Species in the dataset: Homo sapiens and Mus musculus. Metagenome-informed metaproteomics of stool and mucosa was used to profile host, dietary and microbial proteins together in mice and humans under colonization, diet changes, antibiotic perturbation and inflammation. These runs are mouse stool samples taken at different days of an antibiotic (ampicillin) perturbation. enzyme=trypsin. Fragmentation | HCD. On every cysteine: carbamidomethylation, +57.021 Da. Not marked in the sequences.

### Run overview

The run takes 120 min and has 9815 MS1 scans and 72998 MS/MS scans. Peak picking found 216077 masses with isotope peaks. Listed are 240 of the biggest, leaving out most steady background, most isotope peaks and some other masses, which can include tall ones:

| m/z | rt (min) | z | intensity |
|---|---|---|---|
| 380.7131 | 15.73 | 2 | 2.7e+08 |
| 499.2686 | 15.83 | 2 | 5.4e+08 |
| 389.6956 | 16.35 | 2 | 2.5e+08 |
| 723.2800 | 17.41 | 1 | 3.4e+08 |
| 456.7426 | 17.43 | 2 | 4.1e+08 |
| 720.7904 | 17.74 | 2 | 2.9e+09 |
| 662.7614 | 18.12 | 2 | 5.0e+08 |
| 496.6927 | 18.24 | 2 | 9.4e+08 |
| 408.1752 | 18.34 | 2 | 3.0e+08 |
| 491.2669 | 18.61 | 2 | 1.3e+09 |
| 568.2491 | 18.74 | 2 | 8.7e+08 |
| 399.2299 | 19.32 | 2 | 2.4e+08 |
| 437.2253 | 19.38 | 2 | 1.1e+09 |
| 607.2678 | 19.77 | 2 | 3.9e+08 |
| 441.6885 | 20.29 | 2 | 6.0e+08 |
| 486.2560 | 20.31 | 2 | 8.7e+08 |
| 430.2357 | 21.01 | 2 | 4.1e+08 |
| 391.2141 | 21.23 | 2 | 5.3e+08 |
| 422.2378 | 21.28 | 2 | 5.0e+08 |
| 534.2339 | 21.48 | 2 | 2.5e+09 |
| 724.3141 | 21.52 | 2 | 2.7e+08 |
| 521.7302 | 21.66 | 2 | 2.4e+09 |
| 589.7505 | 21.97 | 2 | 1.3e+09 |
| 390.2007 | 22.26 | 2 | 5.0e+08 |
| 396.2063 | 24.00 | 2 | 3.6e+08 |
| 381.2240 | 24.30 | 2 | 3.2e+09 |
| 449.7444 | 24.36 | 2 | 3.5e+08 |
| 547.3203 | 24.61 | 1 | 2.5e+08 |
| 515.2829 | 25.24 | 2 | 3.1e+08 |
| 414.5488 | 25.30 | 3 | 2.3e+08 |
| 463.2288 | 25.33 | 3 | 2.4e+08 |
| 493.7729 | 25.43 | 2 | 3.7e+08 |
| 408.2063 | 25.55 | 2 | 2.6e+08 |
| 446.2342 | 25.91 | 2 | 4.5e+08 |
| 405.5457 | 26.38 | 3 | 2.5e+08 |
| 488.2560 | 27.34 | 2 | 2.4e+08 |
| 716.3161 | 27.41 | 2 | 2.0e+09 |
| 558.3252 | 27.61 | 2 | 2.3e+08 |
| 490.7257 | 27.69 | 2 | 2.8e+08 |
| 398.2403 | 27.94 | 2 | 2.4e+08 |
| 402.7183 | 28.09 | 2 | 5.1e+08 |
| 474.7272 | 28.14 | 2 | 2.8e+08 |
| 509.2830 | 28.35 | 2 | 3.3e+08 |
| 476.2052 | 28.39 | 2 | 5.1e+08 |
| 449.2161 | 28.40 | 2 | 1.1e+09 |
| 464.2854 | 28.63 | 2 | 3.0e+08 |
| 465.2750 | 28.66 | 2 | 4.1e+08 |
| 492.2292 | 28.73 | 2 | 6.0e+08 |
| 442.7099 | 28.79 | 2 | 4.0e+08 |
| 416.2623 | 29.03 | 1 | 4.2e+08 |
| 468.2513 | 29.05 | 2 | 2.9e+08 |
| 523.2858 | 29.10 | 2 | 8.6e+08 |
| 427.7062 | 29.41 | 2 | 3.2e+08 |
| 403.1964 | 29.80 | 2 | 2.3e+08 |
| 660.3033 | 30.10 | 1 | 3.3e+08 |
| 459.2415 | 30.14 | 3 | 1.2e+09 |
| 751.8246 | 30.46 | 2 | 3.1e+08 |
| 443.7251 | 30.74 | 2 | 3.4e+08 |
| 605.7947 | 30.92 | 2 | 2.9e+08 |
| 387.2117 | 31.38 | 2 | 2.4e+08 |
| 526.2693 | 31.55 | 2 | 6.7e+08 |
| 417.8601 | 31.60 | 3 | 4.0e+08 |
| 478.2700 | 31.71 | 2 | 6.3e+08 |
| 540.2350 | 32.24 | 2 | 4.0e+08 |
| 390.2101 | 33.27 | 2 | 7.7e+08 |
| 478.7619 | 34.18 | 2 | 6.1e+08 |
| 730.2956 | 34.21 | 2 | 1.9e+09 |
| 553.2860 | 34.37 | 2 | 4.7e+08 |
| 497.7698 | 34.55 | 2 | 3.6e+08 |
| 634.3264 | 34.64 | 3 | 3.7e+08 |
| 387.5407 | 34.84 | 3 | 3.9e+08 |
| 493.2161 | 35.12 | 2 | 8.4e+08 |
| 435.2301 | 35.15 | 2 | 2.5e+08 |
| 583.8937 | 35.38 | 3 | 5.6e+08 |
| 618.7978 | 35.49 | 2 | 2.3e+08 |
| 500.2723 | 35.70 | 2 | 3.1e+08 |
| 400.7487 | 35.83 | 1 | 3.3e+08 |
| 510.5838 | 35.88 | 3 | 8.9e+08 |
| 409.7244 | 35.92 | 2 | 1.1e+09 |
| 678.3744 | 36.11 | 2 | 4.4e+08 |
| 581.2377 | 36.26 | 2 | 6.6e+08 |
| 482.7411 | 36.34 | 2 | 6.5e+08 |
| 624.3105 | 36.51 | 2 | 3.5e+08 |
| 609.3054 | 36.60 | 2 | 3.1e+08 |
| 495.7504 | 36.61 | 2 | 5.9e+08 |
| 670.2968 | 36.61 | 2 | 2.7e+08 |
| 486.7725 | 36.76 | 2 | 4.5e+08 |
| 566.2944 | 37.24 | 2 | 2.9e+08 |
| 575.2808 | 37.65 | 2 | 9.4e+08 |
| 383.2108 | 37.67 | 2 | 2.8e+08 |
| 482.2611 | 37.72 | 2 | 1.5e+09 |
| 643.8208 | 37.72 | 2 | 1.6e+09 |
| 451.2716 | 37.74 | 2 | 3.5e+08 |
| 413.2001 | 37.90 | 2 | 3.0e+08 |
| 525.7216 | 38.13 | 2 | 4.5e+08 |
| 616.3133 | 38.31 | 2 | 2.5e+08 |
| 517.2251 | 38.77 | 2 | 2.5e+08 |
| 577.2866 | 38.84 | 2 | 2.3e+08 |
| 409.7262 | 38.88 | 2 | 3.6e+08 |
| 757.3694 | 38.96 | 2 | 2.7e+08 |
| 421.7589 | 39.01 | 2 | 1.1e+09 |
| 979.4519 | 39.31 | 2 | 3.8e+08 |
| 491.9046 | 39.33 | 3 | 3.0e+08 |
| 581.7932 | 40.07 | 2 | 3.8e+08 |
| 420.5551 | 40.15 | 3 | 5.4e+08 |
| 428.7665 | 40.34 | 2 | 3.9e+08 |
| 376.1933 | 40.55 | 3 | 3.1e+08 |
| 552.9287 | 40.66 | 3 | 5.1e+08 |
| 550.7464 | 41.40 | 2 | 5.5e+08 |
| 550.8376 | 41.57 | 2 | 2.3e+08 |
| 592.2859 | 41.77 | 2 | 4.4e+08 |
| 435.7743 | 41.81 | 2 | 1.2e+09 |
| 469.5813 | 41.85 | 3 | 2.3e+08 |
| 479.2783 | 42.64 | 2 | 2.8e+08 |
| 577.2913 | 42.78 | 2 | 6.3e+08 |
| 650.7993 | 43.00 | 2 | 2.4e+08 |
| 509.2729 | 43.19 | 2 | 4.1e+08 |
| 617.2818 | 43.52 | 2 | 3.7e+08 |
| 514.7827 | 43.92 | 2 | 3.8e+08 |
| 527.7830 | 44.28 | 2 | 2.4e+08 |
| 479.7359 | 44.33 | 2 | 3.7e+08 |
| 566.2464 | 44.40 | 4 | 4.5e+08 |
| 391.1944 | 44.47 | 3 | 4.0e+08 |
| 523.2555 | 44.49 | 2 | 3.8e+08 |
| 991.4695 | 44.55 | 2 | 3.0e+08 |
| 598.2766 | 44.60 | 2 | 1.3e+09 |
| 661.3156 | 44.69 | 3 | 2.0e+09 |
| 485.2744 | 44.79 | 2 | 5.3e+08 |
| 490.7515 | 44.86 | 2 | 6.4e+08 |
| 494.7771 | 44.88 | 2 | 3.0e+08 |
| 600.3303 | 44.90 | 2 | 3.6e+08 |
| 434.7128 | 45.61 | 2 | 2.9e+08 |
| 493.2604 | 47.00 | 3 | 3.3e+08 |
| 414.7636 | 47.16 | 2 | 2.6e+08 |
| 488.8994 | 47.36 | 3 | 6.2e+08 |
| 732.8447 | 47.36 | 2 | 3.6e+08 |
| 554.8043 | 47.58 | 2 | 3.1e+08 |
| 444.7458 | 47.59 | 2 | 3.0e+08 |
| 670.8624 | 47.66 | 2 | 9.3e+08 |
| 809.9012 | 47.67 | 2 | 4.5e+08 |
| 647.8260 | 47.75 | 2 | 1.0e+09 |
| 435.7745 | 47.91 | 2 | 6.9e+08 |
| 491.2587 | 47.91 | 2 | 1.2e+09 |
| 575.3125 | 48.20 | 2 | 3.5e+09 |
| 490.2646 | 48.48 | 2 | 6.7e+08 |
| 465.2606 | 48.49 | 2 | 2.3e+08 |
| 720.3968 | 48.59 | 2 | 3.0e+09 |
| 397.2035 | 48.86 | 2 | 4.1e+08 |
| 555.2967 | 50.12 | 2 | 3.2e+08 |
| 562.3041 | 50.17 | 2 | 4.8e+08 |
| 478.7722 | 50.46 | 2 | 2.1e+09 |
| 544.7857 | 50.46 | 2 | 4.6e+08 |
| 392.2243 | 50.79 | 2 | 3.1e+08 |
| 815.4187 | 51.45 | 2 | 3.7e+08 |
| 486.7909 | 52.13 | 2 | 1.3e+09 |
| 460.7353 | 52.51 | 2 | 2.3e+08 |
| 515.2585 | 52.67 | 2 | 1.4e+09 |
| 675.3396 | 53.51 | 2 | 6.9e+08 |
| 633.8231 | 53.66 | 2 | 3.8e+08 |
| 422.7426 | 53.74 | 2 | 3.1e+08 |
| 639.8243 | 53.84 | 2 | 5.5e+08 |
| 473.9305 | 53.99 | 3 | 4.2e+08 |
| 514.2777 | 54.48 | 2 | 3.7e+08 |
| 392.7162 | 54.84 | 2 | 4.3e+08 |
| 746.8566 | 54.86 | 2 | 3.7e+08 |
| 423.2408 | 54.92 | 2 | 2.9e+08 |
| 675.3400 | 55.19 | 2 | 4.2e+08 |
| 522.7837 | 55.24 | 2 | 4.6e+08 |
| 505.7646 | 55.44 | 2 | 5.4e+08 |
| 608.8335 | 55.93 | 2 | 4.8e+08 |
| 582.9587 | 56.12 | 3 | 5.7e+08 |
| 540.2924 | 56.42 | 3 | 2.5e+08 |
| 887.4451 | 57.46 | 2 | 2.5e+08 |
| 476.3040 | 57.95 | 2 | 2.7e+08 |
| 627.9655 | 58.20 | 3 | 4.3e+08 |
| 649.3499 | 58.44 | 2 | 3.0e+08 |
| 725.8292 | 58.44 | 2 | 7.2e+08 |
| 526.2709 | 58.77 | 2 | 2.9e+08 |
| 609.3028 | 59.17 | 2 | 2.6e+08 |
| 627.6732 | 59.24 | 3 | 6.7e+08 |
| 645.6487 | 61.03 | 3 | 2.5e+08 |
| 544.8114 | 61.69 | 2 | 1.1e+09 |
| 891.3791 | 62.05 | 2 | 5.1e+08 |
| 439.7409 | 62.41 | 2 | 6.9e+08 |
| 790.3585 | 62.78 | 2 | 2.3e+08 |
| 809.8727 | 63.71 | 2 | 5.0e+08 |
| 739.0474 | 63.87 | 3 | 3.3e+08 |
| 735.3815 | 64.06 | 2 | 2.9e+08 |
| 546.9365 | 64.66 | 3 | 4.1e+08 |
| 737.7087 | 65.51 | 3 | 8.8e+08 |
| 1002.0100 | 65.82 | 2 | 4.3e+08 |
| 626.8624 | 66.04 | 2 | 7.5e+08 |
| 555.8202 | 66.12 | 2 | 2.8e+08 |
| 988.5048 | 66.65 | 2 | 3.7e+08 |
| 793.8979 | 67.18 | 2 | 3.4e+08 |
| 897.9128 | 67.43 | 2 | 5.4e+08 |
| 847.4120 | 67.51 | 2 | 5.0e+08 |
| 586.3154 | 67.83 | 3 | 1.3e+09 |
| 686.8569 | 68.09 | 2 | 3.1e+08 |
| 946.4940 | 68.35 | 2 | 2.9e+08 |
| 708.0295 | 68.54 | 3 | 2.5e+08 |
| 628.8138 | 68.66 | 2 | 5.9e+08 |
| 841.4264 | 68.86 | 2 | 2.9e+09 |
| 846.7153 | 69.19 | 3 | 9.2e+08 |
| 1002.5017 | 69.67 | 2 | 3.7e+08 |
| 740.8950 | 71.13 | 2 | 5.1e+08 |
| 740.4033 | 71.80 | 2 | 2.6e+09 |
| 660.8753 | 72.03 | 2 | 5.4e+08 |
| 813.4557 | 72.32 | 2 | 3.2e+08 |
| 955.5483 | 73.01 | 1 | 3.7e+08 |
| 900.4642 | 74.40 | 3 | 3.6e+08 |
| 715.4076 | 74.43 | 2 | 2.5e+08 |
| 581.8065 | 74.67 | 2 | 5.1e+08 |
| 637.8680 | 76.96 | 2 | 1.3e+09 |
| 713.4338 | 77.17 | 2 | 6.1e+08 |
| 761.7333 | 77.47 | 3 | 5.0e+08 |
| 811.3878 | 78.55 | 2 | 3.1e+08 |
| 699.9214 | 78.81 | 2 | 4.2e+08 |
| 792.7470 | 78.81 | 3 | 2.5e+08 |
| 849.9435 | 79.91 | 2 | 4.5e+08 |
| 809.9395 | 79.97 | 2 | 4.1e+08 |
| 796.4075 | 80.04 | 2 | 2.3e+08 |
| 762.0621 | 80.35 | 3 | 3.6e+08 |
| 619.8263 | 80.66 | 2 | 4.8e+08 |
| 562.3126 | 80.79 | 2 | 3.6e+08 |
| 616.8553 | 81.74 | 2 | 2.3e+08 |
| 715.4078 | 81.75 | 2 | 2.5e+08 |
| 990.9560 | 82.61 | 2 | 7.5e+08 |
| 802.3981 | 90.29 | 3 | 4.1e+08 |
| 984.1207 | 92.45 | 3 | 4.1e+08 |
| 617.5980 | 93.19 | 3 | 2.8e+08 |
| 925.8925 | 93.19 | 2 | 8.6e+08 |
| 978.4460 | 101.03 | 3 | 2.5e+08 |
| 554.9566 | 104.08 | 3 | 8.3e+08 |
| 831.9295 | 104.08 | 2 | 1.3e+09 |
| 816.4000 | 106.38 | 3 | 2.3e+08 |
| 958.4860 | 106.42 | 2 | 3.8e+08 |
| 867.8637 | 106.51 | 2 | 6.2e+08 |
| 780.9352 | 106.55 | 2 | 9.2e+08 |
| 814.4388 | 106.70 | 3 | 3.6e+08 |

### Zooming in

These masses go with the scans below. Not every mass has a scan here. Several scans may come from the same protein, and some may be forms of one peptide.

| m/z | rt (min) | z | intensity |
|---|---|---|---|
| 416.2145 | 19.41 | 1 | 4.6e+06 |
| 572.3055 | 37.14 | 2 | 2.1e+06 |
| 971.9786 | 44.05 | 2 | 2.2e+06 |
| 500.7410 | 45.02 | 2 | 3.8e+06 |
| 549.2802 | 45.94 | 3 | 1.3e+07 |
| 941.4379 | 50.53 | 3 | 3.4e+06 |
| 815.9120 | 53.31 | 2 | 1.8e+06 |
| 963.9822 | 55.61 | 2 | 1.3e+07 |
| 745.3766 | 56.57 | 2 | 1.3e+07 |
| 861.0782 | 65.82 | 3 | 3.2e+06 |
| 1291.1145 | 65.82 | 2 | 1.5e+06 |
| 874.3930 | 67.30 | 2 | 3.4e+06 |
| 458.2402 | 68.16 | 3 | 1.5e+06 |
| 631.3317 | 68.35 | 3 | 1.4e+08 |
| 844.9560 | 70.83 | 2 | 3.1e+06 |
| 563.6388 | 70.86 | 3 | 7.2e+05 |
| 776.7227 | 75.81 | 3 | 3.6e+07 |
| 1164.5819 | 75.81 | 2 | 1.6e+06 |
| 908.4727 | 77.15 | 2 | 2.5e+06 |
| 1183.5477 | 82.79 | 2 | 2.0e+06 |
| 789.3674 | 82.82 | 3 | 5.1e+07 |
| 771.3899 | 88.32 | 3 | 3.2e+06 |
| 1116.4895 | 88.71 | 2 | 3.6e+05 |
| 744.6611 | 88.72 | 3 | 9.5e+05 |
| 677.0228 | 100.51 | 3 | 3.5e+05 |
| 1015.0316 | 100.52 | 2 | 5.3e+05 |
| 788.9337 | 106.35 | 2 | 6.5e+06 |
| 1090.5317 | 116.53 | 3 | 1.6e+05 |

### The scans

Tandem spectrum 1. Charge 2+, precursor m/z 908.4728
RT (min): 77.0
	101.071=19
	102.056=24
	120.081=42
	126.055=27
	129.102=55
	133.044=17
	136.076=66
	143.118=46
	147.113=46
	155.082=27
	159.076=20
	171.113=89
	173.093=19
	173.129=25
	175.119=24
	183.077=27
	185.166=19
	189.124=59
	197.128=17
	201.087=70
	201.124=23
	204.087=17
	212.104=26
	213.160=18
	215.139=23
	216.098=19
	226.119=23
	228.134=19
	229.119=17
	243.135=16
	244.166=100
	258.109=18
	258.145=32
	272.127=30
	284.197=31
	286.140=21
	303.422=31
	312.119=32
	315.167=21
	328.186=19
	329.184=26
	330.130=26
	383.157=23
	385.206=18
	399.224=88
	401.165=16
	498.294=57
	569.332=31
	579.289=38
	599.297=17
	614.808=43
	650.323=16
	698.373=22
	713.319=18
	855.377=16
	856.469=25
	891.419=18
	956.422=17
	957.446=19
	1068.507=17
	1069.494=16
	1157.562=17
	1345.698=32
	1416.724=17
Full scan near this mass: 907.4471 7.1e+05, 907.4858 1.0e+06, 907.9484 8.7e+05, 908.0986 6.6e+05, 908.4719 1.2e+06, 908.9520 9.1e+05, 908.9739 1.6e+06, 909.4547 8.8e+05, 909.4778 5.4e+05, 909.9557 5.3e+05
Sequences that fit:
  AVLDVAETGTEAAAATGVIG	0.90
Peaks accounted for:
- 102.06: immonium E
- 143.12: a2+
- 171.11: b2+
- 189.12: y2+
- 258.15: int TGV
- 272.13: int EAA
- 284.20: b3+
- 286.14: int DVA
- 315.17: int AAAT
- 328.19: int VLD
- 329.18: int ATGV
- 399.22: b4+
- 498.29: b5+
- 569.33: b6+
- 698.37: b7+
- 1157.56: b12+

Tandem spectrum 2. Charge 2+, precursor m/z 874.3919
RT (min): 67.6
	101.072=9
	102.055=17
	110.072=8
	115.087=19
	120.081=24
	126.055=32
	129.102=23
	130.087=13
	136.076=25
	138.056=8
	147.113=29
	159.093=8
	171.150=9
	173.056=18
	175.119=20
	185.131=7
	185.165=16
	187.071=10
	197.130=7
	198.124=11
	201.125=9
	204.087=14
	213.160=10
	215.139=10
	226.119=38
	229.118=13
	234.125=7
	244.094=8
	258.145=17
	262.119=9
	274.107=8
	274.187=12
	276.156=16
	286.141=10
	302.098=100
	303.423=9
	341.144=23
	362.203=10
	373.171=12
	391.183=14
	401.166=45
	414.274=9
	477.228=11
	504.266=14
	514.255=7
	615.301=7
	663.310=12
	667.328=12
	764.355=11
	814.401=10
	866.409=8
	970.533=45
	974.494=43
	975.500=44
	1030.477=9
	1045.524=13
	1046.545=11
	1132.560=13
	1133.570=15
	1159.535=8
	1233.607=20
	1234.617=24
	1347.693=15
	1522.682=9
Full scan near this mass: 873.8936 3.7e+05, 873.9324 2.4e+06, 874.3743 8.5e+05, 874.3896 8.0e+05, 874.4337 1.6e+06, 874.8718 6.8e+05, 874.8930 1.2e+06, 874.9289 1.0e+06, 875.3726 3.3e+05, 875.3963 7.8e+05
Sequences that fit:
  PQDTFESEFYLDEK	0.99
Peaks accounted for:
- 101.07: immonium Q
- 102.06: immonium E
- 120.08: immonium F
- 129.10: y1-H2O+
- 130.09: y1-NH3+
- 136.08: immonium Y
- 147.11: y1+
- 198.12: a2+
- 226.12: b2+
- 258.15: y2-H2O+
- 276.16: y2+
- 341.14: b3+
- 373.17: y3-H2O+
- 391.18: y3+
- 504.27: y4+
- 667.33: y5+
- 814.40: y6+
- 1030.48: y8+
- 1522.68: y12+

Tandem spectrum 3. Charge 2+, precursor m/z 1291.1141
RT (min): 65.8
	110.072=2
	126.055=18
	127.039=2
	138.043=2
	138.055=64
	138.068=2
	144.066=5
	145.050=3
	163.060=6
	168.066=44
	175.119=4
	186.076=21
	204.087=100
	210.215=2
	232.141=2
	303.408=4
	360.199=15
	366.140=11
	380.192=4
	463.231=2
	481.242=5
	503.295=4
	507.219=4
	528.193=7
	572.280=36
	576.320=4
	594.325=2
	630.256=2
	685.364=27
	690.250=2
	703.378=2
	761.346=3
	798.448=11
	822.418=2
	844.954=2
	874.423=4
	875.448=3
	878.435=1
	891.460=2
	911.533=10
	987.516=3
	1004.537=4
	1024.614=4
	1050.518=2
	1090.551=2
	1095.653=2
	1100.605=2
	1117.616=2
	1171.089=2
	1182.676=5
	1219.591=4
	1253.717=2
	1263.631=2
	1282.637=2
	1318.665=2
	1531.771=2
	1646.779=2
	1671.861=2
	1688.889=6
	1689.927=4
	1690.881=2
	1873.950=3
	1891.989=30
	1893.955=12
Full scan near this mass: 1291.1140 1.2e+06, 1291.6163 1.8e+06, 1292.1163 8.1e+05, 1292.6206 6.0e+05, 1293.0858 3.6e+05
Sequences that fit:
  YTGN[+892.3172]ASALLILPDQGR	0.90
Peaks accounted for:
- 138.06: HexNAc fragment
- 144.07: HexNAc fragment
- 168.07: HexNAc-2H2O
- 175.12: y1+
- 186.08: HexNAc-H2O
- 204.09: HexNAc
- 232.14: y2+
- 360.20: y3+
- 366.14: HexHexNAc
- 507.22: b5+
- 528.19: Hex2HexNAc
- 572.28: y5+
- 685.36: y6+
- 761.35: b8-NH3+
- 798.45: y7+
- 844.95: Y0++
- 874.42: b9-NH3+
- 891.46: b9+
- 911.53: y8+
- 987.52: b10-NH3+
- 1004.54: b10+
- 1024.61: y9+
- 1095.65: y10+
- 1100.61: b11-NH3+
- 1117.62: b11+
- 1182.68: y11+
- 1253.72: y12+
- 1688.89: Y0+
- 1891.99: Y1+

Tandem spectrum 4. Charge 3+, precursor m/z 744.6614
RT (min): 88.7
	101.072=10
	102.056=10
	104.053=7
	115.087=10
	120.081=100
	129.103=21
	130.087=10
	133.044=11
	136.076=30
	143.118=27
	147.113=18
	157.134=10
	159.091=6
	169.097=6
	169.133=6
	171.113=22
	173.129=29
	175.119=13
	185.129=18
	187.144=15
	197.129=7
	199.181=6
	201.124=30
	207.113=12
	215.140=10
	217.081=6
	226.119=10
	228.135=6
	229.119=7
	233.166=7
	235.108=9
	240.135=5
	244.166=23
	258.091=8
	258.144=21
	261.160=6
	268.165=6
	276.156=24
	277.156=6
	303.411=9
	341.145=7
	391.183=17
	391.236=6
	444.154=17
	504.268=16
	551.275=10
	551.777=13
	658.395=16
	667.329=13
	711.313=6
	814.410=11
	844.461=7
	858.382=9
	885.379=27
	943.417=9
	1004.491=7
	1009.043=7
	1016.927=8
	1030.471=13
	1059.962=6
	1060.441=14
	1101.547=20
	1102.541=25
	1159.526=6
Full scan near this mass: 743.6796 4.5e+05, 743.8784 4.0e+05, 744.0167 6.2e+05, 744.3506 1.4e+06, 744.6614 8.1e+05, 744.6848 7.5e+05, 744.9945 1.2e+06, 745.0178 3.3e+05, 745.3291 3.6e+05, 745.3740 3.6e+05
Relative to scan 2, the neutral mass is about 484.19 Da heavier. Recurring here: scan 2's y1+, y2+, y3+, y4+, y5+, y6+ and y8+.
Sequences that fit:
  ISFDPQDTFESEFYLDEK with a sodium ion in place of a proton (+21.982 Da) (unlocalised)	0.90
Peaks accounted for:
- 101.07: immonium Q
- 102.06: immonium E
- 120.08: immonium F
- 129.10: y1-H2O+
- 130.09: y1-NH3+
- 136.08: immonium Y
- 147.11: y1+
- 173.13: a2+
- 201.12: b2+
- 207.11: int SF-CO
- 217.08: int ES
- 226.12: int PQ
- 229.12: int LD
- 235.11: int SF
- 258.14: y2-H2O+
- 276.16: y2+
- 277.16: int YL
- 341.15: int DPQ
- 391.18: y3+
- 504.27: y4+
- 667.33: y5+
- 814.41: y6+
- 885.38: y14++
- 1030.47: y8+
- 1159.53: y9+

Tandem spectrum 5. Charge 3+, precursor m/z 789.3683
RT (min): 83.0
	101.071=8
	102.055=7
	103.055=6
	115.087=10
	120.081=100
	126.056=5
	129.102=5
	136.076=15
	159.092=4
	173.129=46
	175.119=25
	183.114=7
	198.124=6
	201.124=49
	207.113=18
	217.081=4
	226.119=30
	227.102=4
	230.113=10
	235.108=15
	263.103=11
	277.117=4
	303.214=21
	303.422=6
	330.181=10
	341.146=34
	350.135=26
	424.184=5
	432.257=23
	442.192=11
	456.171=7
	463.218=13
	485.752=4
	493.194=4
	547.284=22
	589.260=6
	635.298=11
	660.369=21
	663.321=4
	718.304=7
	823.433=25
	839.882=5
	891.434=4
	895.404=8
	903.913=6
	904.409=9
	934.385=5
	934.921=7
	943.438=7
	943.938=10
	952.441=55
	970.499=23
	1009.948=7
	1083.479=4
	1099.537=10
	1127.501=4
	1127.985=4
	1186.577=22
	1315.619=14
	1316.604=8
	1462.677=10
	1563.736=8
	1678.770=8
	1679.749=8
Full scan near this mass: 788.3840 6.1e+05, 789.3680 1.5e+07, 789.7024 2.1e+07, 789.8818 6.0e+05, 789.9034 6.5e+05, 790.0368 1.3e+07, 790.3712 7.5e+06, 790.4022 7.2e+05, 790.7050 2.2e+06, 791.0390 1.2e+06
Sequences that fit:
  ISFDPQDTFESEFYLDEKR	0.99
Peaks accounted for:
- 101.07: immonium Q
- 102.06: immonium E
- 120.08: immonium F
- 136.08: immonium Y
- 173.13: a2+
- 175.12: y1+
- 183.11: b2-H2O+
- 198.12: int PQ-CO
- 201.12: b2+
- 207.11: int SF-CO
- 217.08: int DT
- 226.12: int PQ
- 235.11: int SF
- 263.10: int FD
- 277.12: int FE
- 303.21: y2+
- 330.18: b3-H2O+
- 341.15: int DPQ
- 350.14: int SFD
- 432.26: y3+
- 442.19: int PQDT
- 456.17: int DPQD
- 463.22: b4+
- 485.75: y7++
- 493.19: int DTFE
- 547.28: y4+
- 589.26: int PQDTF
- 660.37: y5+
- 718.30: int PQDTFE
- 823.43: y6+
- 839.88: y13++
- 895.40: y14-NH3++
- 903.91: y14++
- 904.41: b8+
- 943.44: y15-H2O++
- 943.94: y15-NH3++
- 952.44: y15++
- 970.50: y7+
- 1009.95: y16++
- 1083.48: y17++
- 1099.54: y8+
- 1186.58: y9+
- 1315.62: y10+
- 1462.68: y11+
- 1563.74: y12+
- 1678.77: y13+

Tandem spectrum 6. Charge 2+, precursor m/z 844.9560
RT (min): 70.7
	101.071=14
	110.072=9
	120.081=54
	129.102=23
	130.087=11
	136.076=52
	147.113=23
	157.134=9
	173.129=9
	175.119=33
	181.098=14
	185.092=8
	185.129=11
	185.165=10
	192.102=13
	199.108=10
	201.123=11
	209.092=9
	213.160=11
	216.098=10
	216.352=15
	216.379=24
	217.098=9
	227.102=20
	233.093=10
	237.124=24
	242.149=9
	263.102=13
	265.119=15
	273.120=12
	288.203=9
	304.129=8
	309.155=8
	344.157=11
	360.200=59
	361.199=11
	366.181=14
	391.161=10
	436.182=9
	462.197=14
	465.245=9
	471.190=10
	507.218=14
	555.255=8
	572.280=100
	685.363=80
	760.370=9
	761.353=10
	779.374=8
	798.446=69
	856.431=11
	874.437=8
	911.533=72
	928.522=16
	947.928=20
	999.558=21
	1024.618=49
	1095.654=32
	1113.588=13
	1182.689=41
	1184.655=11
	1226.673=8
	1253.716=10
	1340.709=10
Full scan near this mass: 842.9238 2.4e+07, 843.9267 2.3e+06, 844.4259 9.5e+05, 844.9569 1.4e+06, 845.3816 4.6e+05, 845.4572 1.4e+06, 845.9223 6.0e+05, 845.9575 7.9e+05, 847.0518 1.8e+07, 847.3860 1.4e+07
Sequences that fit:
  YTGNASALLILPDQGR	0.99
Peaks accounted for:
- 101.07: immonium Q
- 136.08: immonium Y
- 157.13: int AL-CO
- 175.12: y1+
- 185.13: int AL
- 237.12: a2+
- 265.12: b2+
- 273.12: int TGN
- 304.13: b3-H2O+
- 344.16: int TGNA
- 360.20: y3+
- 436.18: b4+
- 507.22: b5+
- 555.26: y5-NH3+
- 572.28: y5+
- 685.36: y6+
- 760.37: b8-H2O+
- 761.35: b8-NH3+
- 798.45: y7+
- 874.44: b9-NH3+
- 911.53: y8+
- 1024.62: y9+
- 1095.65: y10+
- 1182.69: y11+
- 1253.72: y12+

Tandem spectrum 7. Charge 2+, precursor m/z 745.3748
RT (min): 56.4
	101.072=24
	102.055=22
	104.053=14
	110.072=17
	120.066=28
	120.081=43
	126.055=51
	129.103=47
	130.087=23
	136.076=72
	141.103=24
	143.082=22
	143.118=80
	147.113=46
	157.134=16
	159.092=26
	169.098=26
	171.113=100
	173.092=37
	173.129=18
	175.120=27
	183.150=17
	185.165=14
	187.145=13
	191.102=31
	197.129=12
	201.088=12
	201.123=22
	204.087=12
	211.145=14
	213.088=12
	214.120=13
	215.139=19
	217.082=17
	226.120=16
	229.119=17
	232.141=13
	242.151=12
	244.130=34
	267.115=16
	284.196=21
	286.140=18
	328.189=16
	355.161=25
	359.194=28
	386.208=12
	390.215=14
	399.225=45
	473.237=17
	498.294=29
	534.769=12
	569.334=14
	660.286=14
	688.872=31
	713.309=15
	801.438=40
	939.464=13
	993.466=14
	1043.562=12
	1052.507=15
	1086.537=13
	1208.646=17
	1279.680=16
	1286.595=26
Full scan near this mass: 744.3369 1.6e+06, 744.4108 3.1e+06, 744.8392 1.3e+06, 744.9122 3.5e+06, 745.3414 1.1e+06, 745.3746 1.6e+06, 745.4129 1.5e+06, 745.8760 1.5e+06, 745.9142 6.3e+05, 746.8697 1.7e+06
Relative to scan 1, this peptide measures about 326.20 Da lighter. Recurring here: that scan's b2+, b3+, b4+, b5+ and b6+.
Sequences that fit:
  AVLDVAETGTEAAAAT	0.99
Peaks accounted for:
- 102.06: y1-H2O+
- 120.07: y1+
- 143.12: a2+
- 171.11: b2+
- 173.09: y2-H2O+
- 191.10: y2+
- 214.12: int AAA
- 244.13: y3-H2O+
- 284.20: b3+
- 286.14: int DVA
- 328.19: int VLD
- 386.21: y5-H2O+
- 399.23: b4+
- 498.29: b5+
- 569.33: b6+
- 1086.54: b11+

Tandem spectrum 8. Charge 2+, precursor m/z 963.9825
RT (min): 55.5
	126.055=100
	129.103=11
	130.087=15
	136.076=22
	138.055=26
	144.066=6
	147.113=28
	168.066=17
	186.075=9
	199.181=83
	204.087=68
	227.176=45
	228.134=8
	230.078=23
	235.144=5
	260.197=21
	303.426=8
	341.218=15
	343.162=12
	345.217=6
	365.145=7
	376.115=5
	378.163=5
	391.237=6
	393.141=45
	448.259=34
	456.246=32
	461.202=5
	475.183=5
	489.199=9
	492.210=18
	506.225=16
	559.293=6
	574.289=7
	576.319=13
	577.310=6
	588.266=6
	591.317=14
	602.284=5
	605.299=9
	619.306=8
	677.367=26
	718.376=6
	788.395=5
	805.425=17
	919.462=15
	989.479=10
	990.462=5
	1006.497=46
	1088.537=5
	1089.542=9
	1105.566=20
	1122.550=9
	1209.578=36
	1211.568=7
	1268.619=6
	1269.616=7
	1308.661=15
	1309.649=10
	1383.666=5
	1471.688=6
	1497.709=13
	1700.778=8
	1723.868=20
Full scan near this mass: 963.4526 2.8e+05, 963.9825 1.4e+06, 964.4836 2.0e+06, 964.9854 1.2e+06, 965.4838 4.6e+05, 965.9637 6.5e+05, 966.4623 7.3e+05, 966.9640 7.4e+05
Sequences that fit:
  LINDYVSN[+203.0794]QTQGMIK	0.60
  LINDYVS[+203.0794]NQTQGMIK	0.30
Localization is not certain.
Peaks accounted for (best match):
- 129.10: y1-H2O+
- 130.09: y1-NH3+
- 136.08: immonium Y
- 147.11: y1+
- 199.18: a2+
- 227.18: b2+
- 228.13: int IN
- 230.08: int ND
- 260.20: y2+
- 341.22: b3+
- 343.16: int IND
- 391.24: y3+
- 393.14: int NDY
- 448.26: y4+
- 456.25: b4+
- 492.21: int NDYV
- 506.23: int INDY
- 559.29: y5-NH3+
- 576.32: y5+
- 591.32: a5+
- 602.28: b5-NH3+
- 605.30: y9++
- 619.31: b5+
- 677.37: y6+
- 718.38: b6+
- 805.43: y7+
- 1209.58: y9+
- 1700.78: y13+

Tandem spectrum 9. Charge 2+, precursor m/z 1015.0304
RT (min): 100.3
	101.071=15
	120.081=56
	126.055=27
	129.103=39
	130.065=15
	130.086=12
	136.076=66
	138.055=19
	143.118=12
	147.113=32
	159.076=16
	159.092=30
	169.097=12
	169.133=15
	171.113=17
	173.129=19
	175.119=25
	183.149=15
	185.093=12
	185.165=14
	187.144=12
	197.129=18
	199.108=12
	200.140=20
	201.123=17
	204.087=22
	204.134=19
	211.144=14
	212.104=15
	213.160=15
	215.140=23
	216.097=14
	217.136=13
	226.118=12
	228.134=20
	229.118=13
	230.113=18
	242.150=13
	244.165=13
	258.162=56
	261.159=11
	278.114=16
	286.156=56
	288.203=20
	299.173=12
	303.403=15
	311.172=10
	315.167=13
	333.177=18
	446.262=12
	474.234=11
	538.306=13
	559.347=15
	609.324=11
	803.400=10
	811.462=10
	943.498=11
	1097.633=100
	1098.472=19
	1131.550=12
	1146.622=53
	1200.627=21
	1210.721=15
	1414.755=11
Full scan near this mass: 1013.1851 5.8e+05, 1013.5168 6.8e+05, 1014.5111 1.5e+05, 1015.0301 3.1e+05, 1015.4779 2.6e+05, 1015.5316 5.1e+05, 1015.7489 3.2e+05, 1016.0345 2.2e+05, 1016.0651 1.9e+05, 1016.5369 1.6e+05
Sequences that fit:
  WVLTDGPNPPYMVLLEGK	0.90
Peaks accounted for:
- 129.10: y1-H2O+
- 130.09: y1-NH3+
- 136.08: immonium Y
- 147.11: y1+
- 159.09: immonium W
- 204.13: y2+
- 258.16: a2+
- 286.16: b2+
- 315.17: y3-H2O+
- 333.18: y3+
- 446.26: y4+
- 559.35: y5+
- 1146.62: y10+

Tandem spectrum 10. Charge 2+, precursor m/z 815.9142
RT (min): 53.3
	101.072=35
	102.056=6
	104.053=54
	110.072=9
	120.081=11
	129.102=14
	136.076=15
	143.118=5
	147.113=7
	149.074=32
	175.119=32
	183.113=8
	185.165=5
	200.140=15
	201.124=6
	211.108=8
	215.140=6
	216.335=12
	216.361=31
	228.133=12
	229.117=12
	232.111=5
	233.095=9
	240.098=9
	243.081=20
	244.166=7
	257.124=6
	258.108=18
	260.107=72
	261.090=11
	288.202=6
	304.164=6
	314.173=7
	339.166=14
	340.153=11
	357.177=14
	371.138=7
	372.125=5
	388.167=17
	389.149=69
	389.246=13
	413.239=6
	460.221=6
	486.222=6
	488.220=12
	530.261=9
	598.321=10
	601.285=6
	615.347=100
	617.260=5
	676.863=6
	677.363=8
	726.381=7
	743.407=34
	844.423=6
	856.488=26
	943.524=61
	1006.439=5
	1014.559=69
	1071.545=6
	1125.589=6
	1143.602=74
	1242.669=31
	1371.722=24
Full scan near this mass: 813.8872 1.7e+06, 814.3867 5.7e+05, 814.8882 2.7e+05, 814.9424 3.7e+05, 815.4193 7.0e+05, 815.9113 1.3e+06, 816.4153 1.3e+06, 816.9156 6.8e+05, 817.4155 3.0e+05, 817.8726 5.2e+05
Sequences that fit:
  MQQ[+0.9840]VEASLQPETLR	0.99
Peaks accounted for:
- 101.07: immonium Q
- 102.06: immonium E
- 104.05: immonium M
- 175.12: y1+
- 183.11: int SL-H2O
- 201.12: int SL
- 215.14: int TL
- 229.12: int Q[+0.9840]V
- 232.11: a2+
- 243.08: b2-NH3+
- 258.11: int QQ[+0.9840]
- 260.11: b2+
- 288.20: y2+
- 357.18: int QQ[+0.9840]V
- 371.14: b3-H2O+
- 372.13: b3-NH3+
- 389.15: b3+
- 460.22: a4+
- 486.22: int QQ[+0.9840]VE
- 488.22: b4+
- 598.32: y5-NH3+
- 615.35: y5+
- 617.26: b5+
- 726.38: y6-NH3+
- 743.41: y6+
- 856.49: y7+
- 943.52: y8+
- 1014.56: y9+
- 1125.59: y10-H2O+
- 1143.60: y10+
- 1242.67: y11+
- 1371.72: y12+

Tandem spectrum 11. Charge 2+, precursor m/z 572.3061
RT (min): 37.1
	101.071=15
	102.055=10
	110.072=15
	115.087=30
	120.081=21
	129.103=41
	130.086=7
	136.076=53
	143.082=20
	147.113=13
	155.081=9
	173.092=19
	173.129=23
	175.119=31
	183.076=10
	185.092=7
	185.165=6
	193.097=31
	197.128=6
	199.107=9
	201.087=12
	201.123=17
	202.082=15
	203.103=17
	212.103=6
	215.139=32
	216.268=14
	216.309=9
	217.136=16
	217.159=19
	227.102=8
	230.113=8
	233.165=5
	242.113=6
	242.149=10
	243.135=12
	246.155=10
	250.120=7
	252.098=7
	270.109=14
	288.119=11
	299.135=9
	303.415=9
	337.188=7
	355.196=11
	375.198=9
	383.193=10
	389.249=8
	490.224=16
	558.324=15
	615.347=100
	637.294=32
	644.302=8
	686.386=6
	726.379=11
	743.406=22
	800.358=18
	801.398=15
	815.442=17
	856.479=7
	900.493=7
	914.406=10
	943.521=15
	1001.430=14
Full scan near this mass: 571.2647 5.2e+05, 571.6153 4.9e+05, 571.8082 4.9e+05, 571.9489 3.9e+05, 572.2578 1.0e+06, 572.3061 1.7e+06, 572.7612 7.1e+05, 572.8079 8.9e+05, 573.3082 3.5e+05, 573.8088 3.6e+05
Against scan 10, the neutral mass is about 487.22 Da lighter. Recurring here: scan 10's y1+, y5+, y6+ and y8+.
Sequences that fit:
  EASLQPETLR	0.99
Peaks accounted for:
- 101.07: immonium Q
- 102.06: a1+
- 173.09: a2+
- 175.12: y1+
- 183.08: b2-H2O+
- 201.09: b2+
- 270.11: b3-H2O+
- 288.12: b3+
- 383.19: b4-H2O+
- 389.25: y3+
- 615.35: y5+
- 726.38: y6-NH3+
- 743.41: y6+
- 943.52: y8+

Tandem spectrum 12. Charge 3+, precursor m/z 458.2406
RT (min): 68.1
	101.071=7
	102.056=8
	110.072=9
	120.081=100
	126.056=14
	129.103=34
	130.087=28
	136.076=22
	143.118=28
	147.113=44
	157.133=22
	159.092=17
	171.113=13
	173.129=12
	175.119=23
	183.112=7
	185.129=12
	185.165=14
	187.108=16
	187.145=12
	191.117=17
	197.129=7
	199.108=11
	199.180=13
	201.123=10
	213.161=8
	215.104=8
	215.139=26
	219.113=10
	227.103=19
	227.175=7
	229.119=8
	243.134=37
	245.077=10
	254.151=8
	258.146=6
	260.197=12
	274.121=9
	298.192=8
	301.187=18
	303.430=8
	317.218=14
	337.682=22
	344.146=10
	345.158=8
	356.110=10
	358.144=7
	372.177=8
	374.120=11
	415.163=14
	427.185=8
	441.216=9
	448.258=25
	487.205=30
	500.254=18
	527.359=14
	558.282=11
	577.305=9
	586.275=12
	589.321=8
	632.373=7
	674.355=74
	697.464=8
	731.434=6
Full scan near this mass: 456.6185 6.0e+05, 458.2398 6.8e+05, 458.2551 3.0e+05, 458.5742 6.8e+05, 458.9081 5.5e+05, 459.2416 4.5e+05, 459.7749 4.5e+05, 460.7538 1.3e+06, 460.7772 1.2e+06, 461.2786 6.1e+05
Sequences that fit:
  LEEDVLPEMGIK	0.99
Peaks accounted for:
- 102.06: immonium E
- 129.10: y1-H2O+
- 130.09: y1-NH3+
- 147.11: y1+
- 215.14: a2+
- 243.13: b2+
- 260.20: y2+
- 317.22: y3+
- 337.68: y6++
- 344.15: int EDV
- 356.11: int EED-H2O
- 358.14: int PEM
- 372.18: b3+
- 374.12: int EED
- 415.16: int PEMG
- 448.26: y4+
- 487.21: b4+
- 558.28: a5+
- 577.31: y5+
- 586.28: b5+
- 674.36: y6+

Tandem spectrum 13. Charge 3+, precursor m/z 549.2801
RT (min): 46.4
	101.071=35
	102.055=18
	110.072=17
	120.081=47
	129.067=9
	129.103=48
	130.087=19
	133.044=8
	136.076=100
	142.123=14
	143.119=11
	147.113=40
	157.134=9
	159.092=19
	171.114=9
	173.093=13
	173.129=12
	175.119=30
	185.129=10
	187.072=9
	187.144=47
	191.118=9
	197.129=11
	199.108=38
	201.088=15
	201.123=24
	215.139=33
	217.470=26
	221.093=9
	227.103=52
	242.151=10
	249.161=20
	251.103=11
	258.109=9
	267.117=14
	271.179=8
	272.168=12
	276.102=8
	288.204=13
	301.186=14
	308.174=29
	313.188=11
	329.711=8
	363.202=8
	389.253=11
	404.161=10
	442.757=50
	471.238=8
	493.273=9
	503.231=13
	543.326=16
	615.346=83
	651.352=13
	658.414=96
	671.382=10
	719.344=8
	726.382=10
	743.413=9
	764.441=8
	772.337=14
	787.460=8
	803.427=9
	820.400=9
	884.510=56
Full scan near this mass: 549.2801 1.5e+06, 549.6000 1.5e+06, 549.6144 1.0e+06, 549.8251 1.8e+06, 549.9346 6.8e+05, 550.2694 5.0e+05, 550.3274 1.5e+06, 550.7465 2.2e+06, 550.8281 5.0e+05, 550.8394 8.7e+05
Against scan 10, the neutral mass is about 15.00 Da heavier. The peaks in common include scan 10's y1+, y2+, y5+ and y6+. Shifted by that mass: that scan's b3+ to 404.16, b4+ to 503.23.
Sequences that fit:
  M[+15.9949]QQVEASLQPETLR	0.99
Peaks accounted for:
- 101.07: immonium Q
- 102.06: immonium E
- 175.12: y1+
- 271.18: y2-NH3+
- 276.10: b2+
- 288.20: y2+
- 308.17: y5++
- 363.20: y6-H2O++
- 389.25: y3+
- 404.16: b3+
- 503.23: b4+
- 615.35: y5+
- 726.38: y6-NH3+
- 743.41: y6+
- 772.34: b7-H2O+

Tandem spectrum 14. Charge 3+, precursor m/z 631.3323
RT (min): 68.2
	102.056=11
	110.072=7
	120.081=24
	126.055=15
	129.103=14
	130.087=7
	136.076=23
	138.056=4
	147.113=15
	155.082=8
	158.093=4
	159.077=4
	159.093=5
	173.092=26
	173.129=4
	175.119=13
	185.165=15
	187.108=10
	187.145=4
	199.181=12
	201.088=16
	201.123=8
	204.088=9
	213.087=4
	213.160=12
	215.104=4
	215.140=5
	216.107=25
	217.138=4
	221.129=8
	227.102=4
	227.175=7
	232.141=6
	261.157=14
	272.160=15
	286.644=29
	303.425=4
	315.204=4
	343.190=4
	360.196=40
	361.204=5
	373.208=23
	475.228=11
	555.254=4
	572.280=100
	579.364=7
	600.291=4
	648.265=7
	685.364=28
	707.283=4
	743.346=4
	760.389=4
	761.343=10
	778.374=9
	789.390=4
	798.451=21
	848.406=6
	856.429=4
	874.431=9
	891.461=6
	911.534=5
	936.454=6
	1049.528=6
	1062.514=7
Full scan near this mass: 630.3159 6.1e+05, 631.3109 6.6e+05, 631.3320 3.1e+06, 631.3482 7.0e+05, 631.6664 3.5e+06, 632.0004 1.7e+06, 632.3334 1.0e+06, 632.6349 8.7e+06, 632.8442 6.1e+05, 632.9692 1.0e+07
Against scan 6, this peptide measures about 203.08 Da heavier. The peaks in common include scan 6's y1+, y3+, y5+, y6+, y7+ and y8+.
Sequences that fit:
  YTGN[+203.0794]ASALLILPDQGR	0.60
  YTGNAS[+203.0794]ALLILPDQGR	0.15
  YT[+203.0794]GNASALLILPDQGR	0.10
Localization is not certain.
Peaks accounted for (best match):
- 136.08: immonium Y
- 158.09: y1-NH3+
- 175.12: y1+
- 232.14: y2+
- 272.16: int SAL
- 286.64: y5++
- 360.20: y3+
- 475.23: y4+
- 555.25: y5-NH3+
- 572.28: y5+
- 685.36: y6+
- 798.45: y7+
- 911.53: y8+

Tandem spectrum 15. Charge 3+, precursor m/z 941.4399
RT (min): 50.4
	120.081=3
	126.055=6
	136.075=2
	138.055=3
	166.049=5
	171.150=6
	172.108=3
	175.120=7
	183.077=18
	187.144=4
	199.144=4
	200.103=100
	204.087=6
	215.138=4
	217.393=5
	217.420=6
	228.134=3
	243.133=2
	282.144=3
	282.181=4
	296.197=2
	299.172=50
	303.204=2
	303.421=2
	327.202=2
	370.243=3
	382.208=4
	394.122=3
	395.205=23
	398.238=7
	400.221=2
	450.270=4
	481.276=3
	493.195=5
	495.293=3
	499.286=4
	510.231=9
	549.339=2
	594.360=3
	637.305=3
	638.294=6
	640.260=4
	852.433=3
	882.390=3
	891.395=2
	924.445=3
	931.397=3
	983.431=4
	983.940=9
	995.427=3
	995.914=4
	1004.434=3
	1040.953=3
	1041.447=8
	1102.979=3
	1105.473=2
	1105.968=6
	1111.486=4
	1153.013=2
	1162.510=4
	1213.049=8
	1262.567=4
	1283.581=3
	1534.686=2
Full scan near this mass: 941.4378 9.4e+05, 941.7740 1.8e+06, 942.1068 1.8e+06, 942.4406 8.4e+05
Sequences that fit: unknown

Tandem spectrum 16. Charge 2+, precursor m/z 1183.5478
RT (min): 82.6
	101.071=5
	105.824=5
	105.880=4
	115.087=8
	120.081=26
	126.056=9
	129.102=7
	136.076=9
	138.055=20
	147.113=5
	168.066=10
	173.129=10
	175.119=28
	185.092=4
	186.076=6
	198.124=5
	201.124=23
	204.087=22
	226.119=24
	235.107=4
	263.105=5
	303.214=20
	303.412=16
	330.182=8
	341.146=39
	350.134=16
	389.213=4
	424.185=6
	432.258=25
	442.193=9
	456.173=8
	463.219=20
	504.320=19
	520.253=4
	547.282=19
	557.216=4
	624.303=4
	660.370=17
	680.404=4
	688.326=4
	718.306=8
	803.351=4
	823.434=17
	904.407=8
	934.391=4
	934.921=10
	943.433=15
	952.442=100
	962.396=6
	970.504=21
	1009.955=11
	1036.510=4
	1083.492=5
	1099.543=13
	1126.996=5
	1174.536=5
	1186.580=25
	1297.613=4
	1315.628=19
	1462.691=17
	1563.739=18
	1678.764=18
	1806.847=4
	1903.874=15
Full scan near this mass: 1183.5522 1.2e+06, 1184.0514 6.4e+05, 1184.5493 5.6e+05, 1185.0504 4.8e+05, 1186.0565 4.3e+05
The same neutral mass as scan 5, at another charge and at about the same time. Shared peaks include scan 5's y9+, y10+, y11+, y12+, y13+, y15++, y16++ and y17++.
Sequences that fit:
  ISFDPQDTFESEFYLDEKR	0.99
Peaks accounted for:
- 101.07: immonium Q
- 120.08: immonium F
- 136.08: immonium Y
- 173.13: a2+
- 175.12: y1+
- 198.12: int PQ-CO
- 201.12: b2+
- 226.12: int PQ
- 235.11: int SF
- 263.11: int FD
- 303.21: y2+
- 330.18: b3-H2O+
- 341.15: int DPQ
- 350.13: int SFD
- 432.26: y3+
- 442.19: int PQDT
- 456.17: int DPQD
- 463.22: b4+
- 547.28: y4+
- 660.37: y5+
- 688.33: b6+
- 718.31: int PQDTFE
- 803.35: b7+
- 823.43: y6+
- 904.41: b8+
- 943.43: y15-H2O++
- 952.44: y15++
- 970.50: y7+
- 1009.96: y16++
- 1083.49: y17++
- 1099.54: y8+
- 1127.00: y18++
- 1174.54: prec-H2O++
- 1186.58: y9+
- 1297.61: y10-H2O+
- 1315.63: y10+
- 1462.69: y11+
- 1563.74: y12+
- 1678.76: y13+
- 1903.87: y15+

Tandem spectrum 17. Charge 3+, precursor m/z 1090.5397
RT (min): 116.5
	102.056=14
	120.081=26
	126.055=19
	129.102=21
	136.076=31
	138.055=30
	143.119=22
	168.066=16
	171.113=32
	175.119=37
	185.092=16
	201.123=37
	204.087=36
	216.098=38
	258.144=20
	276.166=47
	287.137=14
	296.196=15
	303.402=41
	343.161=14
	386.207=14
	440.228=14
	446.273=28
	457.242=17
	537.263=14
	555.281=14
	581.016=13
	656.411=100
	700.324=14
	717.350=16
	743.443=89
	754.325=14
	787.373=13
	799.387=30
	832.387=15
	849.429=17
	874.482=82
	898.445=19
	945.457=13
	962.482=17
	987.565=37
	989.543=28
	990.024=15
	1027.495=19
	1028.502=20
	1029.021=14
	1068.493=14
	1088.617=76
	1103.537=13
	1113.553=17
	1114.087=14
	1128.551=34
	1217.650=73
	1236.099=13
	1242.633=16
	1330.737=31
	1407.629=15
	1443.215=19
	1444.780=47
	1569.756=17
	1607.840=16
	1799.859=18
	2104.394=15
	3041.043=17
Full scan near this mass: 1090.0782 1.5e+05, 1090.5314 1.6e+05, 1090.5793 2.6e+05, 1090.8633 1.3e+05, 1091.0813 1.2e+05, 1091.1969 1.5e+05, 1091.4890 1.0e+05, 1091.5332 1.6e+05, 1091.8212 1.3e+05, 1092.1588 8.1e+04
Sequences that fit: unidentified
Some peaks fit a peptide that may have been co-isolated: LSISGNYNLETLMSPLGITR (2+, m/z 1090.08): y1+ 175.12, b2+ 201.12, y2+ 276.17, y4+ 446.27, y6+ 656.41, y7+ 743.44, y8+ 874.48, y9+ 987.57, y10+ 1088.62, y11+ 1217.65, y12+ 1330.74, y13+ 1444.78, y14+ 1607.84

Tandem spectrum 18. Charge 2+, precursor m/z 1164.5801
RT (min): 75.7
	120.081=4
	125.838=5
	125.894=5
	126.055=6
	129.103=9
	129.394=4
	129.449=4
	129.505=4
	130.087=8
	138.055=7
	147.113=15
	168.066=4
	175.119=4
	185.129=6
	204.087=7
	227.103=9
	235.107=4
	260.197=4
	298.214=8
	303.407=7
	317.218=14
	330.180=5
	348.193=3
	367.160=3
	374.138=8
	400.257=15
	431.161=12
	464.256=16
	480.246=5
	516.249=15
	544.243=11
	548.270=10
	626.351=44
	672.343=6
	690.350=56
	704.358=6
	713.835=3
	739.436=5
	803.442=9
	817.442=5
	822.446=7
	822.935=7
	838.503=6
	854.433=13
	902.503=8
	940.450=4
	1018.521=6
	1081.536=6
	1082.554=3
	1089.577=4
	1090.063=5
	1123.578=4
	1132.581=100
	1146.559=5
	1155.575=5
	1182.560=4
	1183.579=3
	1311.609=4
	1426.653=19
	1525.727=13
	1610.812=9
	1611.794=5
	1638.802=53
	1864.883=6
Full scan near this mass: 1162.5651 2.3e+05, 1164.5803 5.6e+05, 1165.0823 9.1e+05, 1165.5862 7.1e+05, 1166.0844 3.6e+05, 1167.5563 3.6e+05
Relative to scan 12, this peptide measures about 955.45 Da heavier. Shared peaks include that scan's y1+, y2+ and y3+.
Sequences that fit:
  FSIASDYRLEEDVLPEM[+15.9949]GIK	0.99
Peaks accounted for:
- 120.08: immonium F
- 129.10: y1-H2O+
- 130.09: y1-NH3+
- 147.11: y1+
- 185.13: int IA
- 227.10: int PE
- 235.11: b2+
- 260.20: y2+
- 317.22: y3+
- 330.18: b3-H2O+
- 348.19: b3+
- 374.14: int PEM[+15.9949]
- 400.26: y4-CH4SO+
- 431.16: int PEM[+15.9949]G
- 464.26: y4+
- 544.24: int PEM[+15.9949]GI
- 626.35: y6-CH4SO+
- 672.34: y6-H2O+
- 690.35: y6+
- 713.84: b12++
- 739.44: y7-CH4SO+
- 803.44: y7+
- 838.50: y8-CH4SO+
- 854.43: y14++
- 902.50: y8+
- 940.45: b8+
- 1132.58: prec-CH4SO++
- 1146.56: y10+
- 1155.58: prec-H2O++
- 1182.56: b10+
- 1311.61: b11+
- 1426.65: b12+
- 1525.73: b13+
- 1610.81: a14+
- 1638.80: b14+
- 1864.88: b16+

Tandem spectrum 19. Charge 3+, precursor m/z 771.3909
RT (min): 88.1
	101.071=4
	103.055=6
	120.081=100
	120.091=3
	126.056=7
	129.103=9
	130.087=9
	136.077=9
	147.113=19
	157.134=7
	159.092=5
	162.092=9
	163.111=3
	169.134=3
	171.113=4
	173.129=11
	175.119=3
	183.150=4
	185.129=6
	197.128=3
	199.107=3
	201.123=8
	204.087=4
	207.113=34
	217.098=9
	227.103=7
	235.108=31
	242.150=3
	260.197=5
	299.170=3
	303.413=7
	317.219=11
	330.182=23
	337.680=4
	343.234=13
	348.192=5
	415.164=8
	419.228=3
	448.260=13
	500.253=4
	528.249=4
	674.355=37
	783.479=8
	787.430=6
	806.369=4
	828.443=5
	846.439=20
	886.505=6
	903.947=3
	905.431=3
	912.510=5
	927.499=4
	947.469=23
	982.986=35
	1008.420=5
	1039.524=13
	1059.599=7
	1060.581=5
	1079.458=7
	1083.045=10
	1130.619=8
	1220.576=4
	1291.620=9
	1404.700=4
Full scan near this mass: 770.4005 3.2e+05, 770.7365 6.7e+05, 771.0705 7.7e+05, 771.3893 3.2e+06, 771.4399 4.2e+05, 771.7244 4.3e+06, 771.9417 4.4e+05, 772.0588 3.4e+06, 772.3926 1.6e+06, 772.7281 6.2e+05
Against scan 18, the neutral mass is about 15.99 Da lighter. Recurring here: scan 18's b2+, b3+, y1+, y2+ and y3+. Shifted by that mass, divided by the ion's charge: scan 18's y4+ to 448.26, y6+ to 674.36, y8+ to 886.51, y14++ to 846.44.
Sequences that fit:
  FSIASDYRLEEDVLPEMGIK	0.99
Peaks accounted for:
- 120.08: immonium F
- 129.10: y1-H2O+
- 130.09: y1-NH3+
- 136.08: immonium Y
- 147.11: y1+
- 157.13: int IA-CO
- 171.11: int GI
- 173.13: int SI-CO
- 185.13: int IA
- 199.11: int PE-CO
- 201.12: int SI
- 207.11: a2+
- 217.10: b2-H2O+
- 227.10: int PE
- 235.11: b2+
- 260.20: y2+
- 317.22: y3+
- 330.18: b3-H2O+
- 337.68: y6++
- 348.19: b3+
- 415.16: int PEMG
- 419.23: b4+
- 448.26: y4+
- 528.25: int PEMGI
- 674.36: y6+
- 846.44: y14++
- 886.51: y8+
- 903.95: y15++
- 947.47: y16++
- 982.99: y17++
- 1039.52: y18++
- 1083.05: y19++

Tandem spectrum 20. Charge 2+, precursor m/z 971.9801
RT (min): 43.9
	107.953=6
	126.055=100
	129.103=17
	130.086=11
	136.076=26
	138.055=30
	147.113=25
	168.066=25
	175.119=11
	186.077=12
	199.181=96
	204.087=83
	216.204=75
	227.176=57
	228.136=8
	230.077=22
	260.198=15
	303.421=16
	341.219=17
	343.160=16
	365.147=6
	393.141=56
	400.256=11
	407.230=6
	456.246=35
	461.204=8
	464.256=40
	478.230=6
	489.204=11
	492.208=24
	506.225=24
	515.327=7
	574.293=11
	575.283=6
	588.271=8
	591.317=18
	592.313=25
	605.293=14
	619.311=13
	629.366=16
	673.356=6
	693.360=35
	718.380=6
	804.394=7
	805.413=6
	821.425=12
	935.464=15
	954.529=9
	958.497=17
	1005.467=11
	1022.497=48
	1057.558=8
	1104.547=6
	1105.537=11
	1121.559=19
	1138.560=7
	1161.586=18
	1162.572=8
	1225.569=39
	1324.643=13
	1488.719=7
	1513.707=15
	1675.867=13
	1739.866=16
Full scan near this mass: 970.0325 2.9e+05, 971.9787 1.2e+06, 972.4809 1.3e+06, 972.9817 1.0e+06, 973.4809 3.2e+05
Sequences that fit:
  LINDYVSN[+203.0794]QTQGM[+15.9949]IK	0.55
  LINDYVS[+203.0794]NQTQGM[+15.9949]IK	0.30
Localization is not certain.
Peaks accounted for (best match):
- 129.10: y1-H2O+
- 130.09: y1-NH3+
- 136.08: immonium Y
- 147.11: y1+
- 199.18: a2+
- 227.18: b2+
- 260.20: y2+
- 341.22: b3+
- 343.16: int IND
- 393.14: int NDY
- 400.26: y4-CH4SO+
- 407.23: y3+
- 456.25: b4+
- 464.26: y4+
- 492.21: int NDYV
- 506.23: int INDY
- 575.28: y5-NH3+
- 591.32: a5+
- 592.31: y5+
- 619.31: b5+
- 629.37: y6-CH4SO+
- 693.36: y6+
- 718.38: b6+
- 804.39: y7-NH3+
- 805.41: b7+
- 821.43: y7+
- 1225.57: y9+
- 1324.64: y10+

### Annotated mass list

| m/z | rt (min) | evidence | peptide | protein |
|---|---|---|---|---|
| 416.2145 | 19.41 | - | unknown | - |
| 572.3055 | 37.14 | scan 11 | EASLQPETLR | Serpina3k (or a close relative) |
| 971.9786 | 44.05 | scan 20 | LINDYVSN[+203.0794]QTQGM[+15.9949]IK (uncertain) | Serpina3k (or a close relative), if the peptide is right |
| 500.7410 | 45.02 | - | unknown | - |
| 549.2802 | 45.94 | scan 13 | M[+15.9949]QQVEASLQPETLR | Serpina3k (or a close relative) |
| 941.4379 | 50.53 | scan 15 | unknown | - |
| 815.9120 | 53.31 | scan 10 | MQQ[+0.9840]VEASLQPETLR | Serpina3k (or a close relative) |
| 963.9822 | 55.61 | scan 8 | LINDYVSN[+203.0794]QTQGMIK (site uncertain) | Serpina3k (or a close relative) |
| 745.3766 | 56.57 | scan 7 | AVLDVAETGTEAAAAT | Serpina3k (or a close relative) |
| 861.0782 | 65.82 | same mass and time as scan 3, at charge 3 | YTGN[+892.3172]ASALLILPDQGR | Serpina3k |
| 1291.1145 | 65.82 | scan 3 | YTGN[+892.3172]ASALLILPDQGR | Serpina3k |
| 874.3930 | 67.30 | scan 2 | PQDTFESEFYLDEK | Serpina3k (or a close relative) |
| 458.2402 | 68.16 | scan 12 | LEEDVLPEMGIK | Serpina3k |
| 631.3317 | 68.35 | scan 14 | YTGN[+203.0794]ASALLILPDQGR (site uncertain) | Serpina3k |
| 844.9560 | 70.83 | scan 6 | YTGNASALLILPDQGR | Serpina3k |
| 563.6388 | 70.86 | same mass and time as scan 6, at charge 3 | YTGNASALLILPDQGR | Serpina3k |
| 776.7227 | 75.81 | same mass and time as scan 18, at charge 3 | FSIASDYRLEEDVLPEM[+15.9949]GIK | Serpina3k (or a close relative) |
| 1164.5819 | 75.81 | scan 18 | FSIASDYRLEEDVLPEM[+15.9949]GIK | Serpina3k (or a close relative) |
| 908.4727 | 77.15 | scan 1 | AVLDVAETGTEAAAATGVIG | Serpina3k |
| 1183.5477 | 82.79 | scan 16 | ISFDPQDTFESEFYLDEKR | Serpina3k (or a close relative) |
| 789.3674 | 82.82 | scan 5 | ISFDPQDTFESEFYLDEKR | Serpina3k (or a close relative) |
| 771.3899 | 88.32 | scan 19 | FSIASDYRLEEDVLPEMGIK | Serpina3k (or a close relative) |
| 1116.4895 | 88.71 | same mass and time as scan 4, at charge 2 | ISFDPQDTFESEFYLDEK plus a sodium ion in place of a proton (+21.982 Da), site not determined | Serpina3k (or a close relative) |
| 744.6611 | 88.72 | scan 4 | ISFDPQDTFESEFYLDEK with a sodium ion in place of a proton (+21.982 Da); the site is not settled | Serpina3k (or a close relative) |
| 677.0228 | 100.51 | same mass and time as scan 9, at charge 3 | WVLTDGPNPPYMVLLEGK | Ncstn |
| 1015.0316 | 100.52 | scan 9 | WVLTDGPNPPYMVLLEGK | Ncstn |
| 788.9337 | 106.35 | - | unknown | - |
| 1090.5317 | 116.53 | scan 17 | unknown | - |

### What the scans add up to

- Scans 1, 2, 3, 4, 5, 6, 7, 8, 10, 11, 12, 13, 14, 16, 18 and 19: 11 peptides of Serine protease inhibitor A3K (Serpina3k, P07759, Mus musculus). These scans cover residues 178-192, 218-236, 267-296, 315-334 and 361-380 of its 418 residues. 8 of the peptides could also come from a close relative. Scan 20 may belong here too.